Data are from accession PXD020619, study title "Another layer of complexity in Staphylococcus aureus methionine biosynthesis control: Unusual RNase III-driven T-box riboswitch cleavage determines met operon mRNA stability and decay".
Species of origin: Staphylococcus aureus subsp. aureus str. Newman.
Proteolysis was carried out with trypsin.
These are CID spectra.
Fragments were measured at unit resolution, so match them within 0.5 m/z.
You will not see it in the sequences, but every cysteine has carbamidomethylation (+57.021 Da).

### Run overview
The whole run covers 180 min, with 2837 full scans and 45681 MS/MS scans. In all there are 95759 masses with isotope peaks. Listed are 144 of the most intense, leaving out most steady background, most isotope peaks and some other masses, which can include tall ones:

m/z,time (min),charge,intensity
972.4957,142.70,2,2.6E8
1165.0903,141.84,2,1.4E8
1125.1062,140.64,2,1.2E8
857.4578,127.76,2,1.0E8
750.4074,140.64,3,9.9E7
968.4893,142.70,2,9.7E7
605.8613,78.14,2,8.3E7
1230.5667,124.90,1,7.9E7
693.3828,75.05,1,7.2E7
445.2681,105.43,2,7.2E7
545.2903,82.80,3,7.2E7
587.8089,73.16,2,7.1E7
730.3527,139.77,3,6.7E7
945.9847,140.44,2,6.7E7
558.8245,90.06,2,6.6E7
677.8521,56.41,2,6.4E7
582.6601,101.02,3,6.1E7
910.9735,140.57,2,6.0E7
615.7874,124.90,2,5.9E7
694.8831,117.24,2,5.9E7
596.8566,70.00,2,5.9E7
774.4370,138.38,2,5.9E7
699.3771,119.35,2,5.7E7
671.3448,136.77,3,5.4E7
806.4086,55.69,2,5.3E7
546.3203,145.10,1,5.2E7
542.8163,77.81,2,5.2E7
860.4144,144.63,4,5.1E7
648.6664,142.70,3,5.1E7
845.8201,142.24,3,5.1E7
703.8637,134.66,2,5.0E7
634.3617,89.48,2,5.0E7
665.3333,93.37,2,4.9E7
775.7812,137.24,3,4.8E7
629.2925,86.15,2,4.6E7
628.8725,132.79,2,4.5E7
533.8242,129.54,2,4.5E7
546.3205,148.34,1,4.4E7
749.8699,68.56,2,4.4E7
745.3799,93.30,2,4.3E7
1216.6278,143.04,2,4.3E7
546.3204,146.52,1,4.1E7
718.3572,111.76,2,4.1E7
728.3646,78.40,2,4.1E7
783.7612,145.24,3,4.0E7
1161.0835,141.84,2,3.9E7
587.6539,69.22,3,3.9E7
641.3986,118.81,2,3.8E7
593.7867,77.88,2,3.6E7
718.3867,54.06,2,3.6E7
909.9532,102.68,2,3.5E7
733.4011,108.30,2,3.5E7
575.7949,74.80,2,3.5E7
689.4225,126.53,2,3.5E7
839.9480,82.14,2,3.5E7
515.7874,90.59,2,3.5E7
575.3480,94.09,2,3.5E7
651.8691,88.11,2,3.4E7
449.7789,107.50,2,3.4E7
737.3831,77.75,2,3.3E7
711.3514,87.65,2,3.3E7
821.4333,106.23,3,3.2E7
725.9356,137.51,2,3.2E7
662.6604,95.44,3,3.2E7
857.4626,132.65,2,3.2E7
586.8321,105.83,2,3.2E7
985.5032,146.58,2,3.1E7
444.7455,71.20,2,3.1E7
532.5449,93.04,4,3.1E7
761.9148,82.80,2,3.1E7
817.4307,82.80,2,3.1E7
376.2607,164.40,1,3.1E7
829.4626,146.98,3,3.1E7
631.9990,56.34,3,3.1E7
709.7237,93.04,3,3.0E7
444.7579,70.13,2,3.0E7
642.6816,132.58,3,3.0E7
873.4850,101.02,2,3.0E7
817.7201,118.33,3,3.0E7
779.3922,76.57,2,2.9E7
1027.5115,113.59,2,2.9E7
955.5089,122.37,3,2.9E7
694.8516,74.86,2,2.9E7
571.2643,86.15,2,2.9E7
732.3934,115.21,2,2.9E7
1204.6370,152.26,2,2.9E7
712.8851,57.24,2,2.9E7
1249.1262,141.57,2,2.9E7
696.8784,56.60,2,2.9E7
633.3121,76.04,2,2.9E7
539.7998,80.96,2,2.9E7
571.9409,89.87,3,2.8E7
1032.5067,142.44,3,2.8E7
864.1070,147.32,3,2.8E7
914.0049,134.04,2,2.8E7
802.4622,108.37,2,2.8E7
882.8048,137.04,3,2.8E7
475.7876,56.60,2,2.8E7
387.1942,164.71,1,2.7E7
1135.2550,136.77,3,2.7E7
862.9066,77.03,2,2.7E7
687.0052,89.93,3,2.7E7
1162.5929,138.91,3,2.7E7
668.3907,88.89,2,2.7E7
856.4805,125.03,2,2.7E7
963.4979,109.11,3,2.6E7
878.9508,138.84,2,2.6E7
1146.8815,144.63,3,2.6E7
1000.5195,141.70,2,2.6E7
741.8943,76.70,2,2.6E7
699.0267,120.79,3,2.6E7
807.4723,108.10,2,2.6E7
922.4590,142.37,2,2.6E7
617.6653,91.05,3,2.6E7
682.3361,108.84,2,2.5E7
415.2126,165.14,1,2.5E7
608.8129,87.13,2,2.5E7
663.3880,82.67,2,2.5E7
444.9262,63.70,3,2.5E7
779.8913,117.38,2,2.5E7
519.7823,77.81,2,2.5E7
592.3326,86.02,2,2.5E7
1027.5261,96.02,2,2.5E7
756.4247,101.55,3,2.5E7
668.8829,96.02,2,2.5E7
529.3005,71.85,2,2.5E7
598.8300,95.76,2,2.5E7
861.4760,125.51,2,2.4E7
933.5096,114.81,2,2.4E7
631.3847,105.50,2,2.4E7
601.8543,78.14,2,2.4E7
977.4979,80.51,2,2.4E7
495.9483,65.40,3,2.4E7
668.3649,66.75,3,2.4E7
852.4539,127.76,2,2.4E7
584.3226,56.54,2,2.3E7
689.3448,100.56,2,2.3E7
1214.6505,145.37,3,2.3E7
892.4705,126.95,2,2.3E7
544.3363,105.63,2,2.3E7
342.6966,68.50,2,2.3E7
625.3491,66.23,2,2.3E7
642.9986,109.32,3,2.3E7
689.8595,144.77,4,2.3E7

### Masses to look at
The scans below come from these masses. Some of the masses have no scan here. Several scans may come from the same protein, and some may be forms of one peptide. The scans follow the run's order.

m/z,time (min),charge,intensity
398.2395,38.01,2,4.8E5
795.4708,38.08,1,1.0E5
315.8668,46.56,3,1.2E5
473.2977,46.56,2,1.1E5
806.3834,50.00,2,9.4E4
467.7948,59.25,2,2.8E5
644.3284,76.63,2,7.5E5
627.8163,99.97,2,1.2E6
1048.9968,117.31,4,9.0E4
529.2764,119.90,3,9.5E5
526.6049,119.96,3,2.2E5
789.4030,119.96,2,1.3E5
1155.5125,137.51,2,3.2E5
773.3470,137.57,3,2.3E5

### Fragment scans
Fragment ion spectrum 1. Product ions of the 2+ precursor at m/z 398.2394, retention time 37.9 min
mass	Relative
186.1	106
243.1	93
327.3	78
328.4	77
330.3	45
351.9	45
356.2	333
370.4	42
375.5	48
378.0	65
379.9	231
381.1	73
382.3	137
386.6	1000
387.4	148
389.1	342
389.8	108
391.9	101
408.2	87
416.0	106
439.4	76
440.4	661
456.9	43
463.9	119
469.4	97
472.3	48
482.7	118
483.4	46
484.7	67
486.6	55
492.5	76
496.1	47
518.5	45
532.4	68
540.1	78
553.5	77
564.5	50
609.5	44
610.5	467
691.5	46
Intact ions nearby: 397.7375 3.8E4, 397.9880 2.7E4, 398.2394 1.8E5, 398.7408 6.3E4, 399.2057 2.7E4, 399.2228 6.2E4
Proposed peptides:
* NAGILAAR(+10), very strong
Fragment matches: 186.1 b2; 243.1 b3; 327.3 y3; 356.2 b4; 389.1 parent-18(2+); 440.4 y4; 469.4 b5; 553.5 y5; 610.5 y6

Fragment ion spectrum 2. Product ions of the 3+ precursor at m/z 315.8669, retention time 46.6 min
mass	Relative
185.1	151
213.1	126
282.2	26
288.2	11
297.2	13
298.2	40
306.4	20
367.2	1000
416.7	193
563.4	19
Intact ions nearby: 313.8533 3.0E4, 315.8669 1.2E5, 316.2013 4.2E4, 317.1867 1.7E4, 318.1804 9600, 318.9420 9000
Proposed peptides:
* IVGIGAHLR(+10), very strong
Fragment matches: 185.1 y1; 213.1 b2; 282.2 y5(2+); 298.2 y2; 367.2 y7(2+); 416.7 y8(2+); 563.4 y5

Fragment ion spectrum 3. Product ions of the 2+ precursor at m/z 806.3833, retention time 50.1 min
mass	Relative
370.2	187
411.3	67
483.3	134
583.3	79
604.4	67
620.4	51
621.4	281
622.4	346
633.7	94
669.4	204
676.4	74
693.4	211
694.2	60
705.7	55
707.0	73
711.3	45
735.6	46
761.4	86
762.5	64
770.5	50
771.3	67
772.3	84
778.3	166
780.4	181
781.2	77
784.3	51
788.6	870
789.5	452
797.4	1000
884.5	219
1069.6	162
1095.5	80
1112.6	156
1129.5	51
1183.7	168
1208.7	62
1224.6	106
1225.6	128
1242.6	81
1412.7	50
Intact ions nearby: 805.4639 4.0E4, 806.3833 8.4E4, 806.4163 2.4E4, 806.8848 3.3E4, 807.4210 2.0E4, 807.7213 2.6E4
Proposed peptides:
* QANDNGQSQWITNK(+8), very strong
Fragment matches: 370.2 y3; 411.3 b4-18; 483.3 y4; 583.3 b6-17; 669.4 y5; 707.0 y12(2+); 711.3 b7-17; 780.4 y6-17; 884.5 y7; 1069.6 y9; 1112.6 b10-17; 1129.5 b10; 1183.7 y10; 1224.6 b11-18; 1225.6 b11-17; 1242.6 b11; 1412.7 y12

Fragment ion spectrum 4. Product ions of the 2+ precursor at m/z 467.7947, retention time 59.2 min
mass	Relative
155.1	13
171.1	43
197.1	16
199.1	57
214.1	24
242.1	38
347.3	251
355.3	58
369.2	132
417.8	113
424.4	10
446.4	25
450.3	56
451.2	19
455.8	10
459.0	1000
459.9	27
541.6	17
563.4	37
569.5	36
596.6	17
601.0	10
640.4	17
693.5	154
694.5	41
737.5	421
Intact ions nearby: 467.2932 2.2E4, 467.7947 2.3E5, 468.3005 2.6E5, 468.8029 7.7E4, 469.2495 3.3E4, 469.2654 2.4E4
Proposed peptides:
* QLPQITVK(+8), very strong
Fragment matches: 155.1 y1; 214.1 a2; 242.1 b2; 347.3 y6(2+); 355.3 y3; 459.0 parent-18(2+); 563.4 b5-17; 693.5 y6; 694.5 y6 M+1

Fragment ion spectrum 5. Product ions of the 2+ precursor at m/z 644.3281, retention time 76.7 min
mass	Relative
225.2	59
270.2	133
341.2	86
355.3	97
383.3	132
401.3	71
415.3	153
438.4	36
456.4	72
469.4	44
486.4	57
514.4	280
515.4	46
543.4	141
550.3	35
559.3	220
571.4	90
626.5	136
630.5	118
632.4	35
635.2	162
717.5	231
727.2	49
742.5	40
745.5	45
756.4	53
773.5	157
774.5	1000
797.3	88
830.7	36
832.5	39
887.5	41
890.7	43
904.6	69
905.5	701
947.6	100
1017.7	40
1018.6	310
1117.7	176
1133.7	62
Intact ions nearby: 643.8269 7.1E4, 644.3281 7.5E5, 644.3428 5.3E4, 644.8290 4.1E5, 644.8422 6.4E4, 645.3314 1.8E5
Proposed peptides:
* VAVIMGSSSDWK(+8), very strong
Fragment matches: 270.2 b3; 341.2 y2; 355.3 a4; 383.3 b4; 438.4 y3-18; 456.4 y3; 486.4 a5; 514.4 b5; 515.4 b5 M+1; 543.4 y4; 559.3 y10(2+); 571.4 b6; 630.5 y5; 635.2 parent-18(2+); 717.5 y6; 745.5 b8; 756.4 y7-18; 774.5 y7; 832.5 b9; 887.5 y8-18; 905.5 y8; 947.6 b10; 1018.6 y9; 1117.7 y10; 1133.7 b11

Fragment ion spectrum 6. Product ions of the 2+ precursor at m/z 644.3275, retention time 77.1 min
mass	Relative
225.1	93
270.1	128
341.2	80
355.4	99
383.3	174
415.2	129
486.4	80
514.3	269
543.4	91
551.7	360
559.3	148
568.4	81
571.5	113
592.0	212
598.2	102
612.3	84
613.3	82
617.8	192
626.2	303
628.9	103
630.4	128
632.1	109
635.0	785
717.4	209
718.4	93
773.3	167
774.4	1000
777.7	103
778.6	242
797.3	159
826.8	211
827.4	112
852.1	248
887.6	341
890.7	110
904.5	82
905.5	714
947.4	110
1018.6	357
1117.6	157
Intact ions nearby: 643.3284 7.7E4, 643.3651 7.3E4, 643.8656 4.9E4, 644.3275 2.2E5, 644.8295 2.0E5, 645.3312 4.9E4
The same precursor as scan 5 and at about the same time. Shared peaks include scan 5's y4, y5, y6, y7, y8, y9, y10 and y10(2+).
Proposed peptides:
* VAVIMGSSSDWK(+8), very strong
Fragment matches: 341.2 y2; 355.4 a4; 383.3 b4; 486.4 a5; 514.3 b5; 543.4 y4; 559.3 y10(2+); 571.5 b6; 612.3 y5-18; 630.4 y5; 635.0 parent-18(2+); 717.4 y6; 718.4 y6 M+1; 774.4 y7; 905.5 y8; 947.4 b10; 1018.6 y9; 1117.6 y10

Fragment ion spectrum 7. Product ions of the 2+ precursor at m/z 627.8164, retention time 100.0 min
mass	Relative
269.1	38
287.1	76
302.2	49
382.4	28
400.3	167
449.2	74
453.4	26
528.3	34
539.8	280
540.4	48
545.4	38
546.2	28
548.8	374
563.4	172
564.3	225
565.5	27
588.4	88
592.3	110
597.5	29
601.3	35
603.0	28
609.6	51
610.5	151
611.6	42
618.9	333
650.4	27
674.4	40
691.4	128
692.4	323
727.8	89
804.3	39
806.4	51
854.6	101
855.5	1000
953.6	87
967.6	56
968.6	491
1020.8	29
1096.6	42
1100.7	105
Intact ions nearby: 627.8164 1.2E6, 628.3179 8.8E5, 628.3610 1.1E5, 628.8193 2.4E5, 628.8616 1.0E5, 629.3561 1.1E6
Proposed peptides:
* ASQLYQDFFK(+8), very strong
Fragment matches: 269.1 b3-18; 287.1 b3; 302.2 y2; 382.4 b4-18; 400.3 b4; 449.2 y3; 539.8 y8-18(2+); 545.4 b5-18; 548.8 y8(2+); 563.4 b5; 564.3 y4; 565.5 y4 M+1; 592.3 y9(2+); 618.9 parent-18(2+); 691.4 b6; 692.4 y5; 806.4 b7; 855.5 y6; 953.6 b8; 968.6 y7; 1096.6 y8; 1100.7 b9

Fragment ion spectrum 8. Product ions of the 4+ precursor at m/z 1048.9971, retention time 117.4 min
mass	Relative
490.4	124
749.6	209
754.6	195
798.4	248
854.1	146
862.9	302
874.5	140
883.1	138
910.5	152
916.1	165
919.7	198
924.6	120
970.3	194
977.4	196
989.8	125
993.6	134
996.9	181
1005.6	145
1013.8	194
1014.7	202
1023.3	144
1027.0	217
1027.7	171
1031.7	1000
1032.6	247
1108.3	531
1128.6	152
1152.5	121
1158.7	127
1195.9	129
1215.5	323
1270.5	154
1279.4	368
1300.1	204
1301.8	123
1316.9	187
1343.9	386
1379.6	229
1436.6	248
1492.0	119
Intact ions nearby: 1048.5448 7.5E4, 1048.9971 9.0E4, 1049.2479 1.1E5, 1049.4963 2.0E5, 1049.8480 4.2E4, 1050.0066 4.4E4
Proposed peptides:
* HAEVQALDMAQQNAEGATIYITLEPCSHFGSTPPCVNK(+8), strong
Fragment matches: 749.6 b7; 754.6 b14(2+); 798.4 y14(2+); 862.9 y15(2+); 883.1 b17(2+); 910.5 y8; 970.3 y17(2+); 977.4 b9-18; 989.8 b19(2+); 1108.3 y19(2+); 1215.5 y21(2+); 1279.4 y23(2+); 1300.1 b24(2+); 1343.9 y24(2+); 1379.6 y25(2+); 1436.6 b13

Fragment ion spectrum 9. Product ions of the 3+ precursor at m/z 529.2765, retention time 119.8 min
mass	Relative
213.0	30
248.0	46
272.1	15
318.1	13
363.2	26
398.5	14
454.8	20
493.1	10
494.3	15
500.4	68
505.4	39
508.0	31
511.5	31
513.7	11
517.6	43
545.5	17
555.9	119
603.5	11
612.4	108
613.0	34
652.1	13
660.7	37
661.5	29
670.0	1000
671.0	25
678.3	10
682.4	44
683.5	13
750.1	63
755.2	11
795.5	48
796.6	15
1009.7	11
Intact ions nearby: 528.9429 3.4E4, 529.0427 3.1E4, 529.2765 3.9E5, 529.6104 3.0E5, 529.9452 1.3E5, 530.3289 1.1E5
Proposed peptides:
* SCDLTTILHNLYK(+8), very strong
Fragment matches: 248.0 b2; 363.2 b3; 500.4 y12(3+); 505.4 y8(2+); 555.9 y9(2+); 612.4 y10(2+); 670.0 y11(2+); 678.3 b6; 682.4 y5; 683.5 y5 M+1; 750.1 y12(2+); 795.5 y6; 796.6 y6 M+1; 1009.7 y8

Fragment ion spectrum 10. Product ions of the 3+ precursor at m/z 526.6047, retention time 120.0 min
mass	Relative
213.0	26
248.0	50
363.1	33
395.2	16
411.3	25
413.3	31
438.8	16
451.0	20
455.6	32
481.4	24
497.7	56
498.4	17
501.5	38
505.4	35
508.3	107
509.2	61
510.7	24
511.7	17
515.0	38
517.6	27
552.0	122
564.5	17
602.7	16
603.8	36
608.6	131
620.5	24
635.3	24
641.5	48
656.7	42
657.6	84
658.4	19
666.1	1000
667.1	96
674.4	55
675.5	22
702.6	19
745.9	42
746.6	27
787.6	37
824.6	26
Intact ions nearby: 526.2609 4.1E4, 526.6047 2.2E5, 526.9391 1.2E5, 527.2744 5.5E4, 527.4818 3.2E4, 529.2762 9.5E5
Compared with scan 9, the neutral mass is about 8.02 Da lighter. Shared peaks include scan 9's b2 and b3. Moved by the same mass, divided by the ion's charge: that scan's y5 to 674.4, y6 to 787.6, y8(2+) to 501.5, y9(2+) to 552.0, y10(2+) to 608.6.
Proposed peptides:
* SCDLTTILHNLYK, very strong
Fragment matches: 248.0 b2; 363.1 b3; 451.0 y7(2+); 501.5 y8(2+); 552.0 y9(2+); 608.6 y10(2+); 666.1 y11(2+); 674.4 y5; 675.5 y5 M+1; 745.9 y12(2+); 787.6 y6

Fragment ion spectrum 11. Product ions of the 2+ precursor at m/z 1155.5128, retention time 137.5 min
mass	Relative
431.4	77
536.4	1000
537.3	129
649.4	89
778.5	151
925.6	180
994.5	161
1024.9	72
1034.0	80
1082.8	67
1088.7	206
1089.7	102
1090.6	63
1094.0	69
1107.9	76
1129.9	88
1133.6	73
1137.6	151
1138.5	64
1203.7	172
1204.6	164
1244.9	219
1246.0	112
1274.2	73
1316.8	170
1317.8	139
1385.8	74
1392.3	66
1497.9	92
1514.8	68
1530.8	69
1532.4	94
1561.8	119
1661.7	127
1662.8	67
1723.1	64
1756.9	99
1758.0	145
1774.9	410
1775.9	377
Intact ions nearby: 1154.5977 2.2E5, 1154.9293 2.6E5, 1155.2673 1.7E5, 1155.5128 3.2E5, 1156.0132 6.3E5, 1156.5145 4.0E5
Proposed peptides:
* IMQESCNMLDYFEIPYEK, strong
Fragment matches: 536.4 y4; 537.3 y4 M+1; 649.4 y5; 778.5 y6; 925.6 y7; 994.5 b8; 1088.7 y8; 1089.7 y8 M+1; 1203.7 y9; 1316.8 y10; 1317.8 y10 M+1; 1385.8 b11; 1514.8 b12-18; 1561.8 y12; 1661.7 b13; 1662.8 b13 M+1; 1756.9 b14-18; 1758.0 b14-17; 1774.9 b14; 1775.9 b14 M+1

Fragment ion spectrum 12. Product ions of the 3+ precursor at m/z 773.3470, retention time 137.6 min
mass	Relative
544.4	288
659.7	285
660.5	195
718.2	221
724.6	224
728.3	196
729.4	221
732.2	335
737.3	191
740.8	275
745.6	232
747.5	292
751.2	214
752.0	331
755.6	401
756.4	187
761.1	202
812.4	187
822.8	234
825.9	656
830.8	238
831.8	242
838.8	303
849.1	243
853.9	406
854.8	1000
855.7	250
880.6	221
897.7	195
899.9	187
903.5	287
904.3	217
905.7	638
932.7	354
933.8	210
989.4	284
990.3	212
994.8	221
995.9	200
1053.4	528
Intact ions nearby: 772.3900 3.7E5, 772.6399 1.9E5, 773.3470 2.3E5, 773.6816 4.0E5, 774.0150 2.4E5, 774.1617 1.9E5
Proposed peptides: none found

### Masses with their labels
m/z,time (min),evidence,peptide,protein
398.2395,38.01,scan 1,NAGILAAR(+10),purE
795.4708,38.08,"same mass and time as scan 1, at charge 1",NAGILAAR(+10),purE
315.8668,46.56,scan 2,IVGIGAHLR(+10),ribD
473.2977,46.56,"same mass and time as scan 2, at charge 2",IVGIGAHLR(+10),ribD
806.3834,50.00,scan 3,QANDNGQSQWITNK(+8),ribD
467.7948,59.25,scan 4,QLPQITVK(+8),ribD
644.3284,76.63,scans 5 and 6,VAVIMGSSSDWK(+8),purE
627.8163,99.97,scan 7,ASQLYQDFFK(+8),ribD
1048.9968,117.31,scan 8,HAEVQALDMAQQNAEGATIYITLEPCSHFGSTPPCVNK(+8),ribD
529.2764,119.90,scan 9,SCDLTTILHNLYK(+8),ribD
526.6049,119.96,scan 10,SCDLTTILHNLYK,ribD
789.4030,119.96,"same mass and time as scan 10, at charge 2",SCDLTTILHNLYK,ribD
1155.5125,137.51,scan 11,IMQESCNMLDYFEIPYEK,purE
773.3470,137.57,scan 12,unlabelled,-

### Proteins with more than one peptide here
- Scans 1, 5, 6 and 11: 3 peptides of N5-carboxyaminoimidazole ribonucleotide mutase (purE, A0A0H3K7Y1). These scans cover residues 3-32 and 121-128 of its 160 residues.
- Scans 2, 3, 4, 7, 8, 9 and 10: 6 peptides of Riboflavin biosynthesis protein RibD (ribD, A0A0H3K8V2). These scans cover residues 35-43, 48-85, 126-135, 140-147, 156-169 and 257-269 of its 347 residues.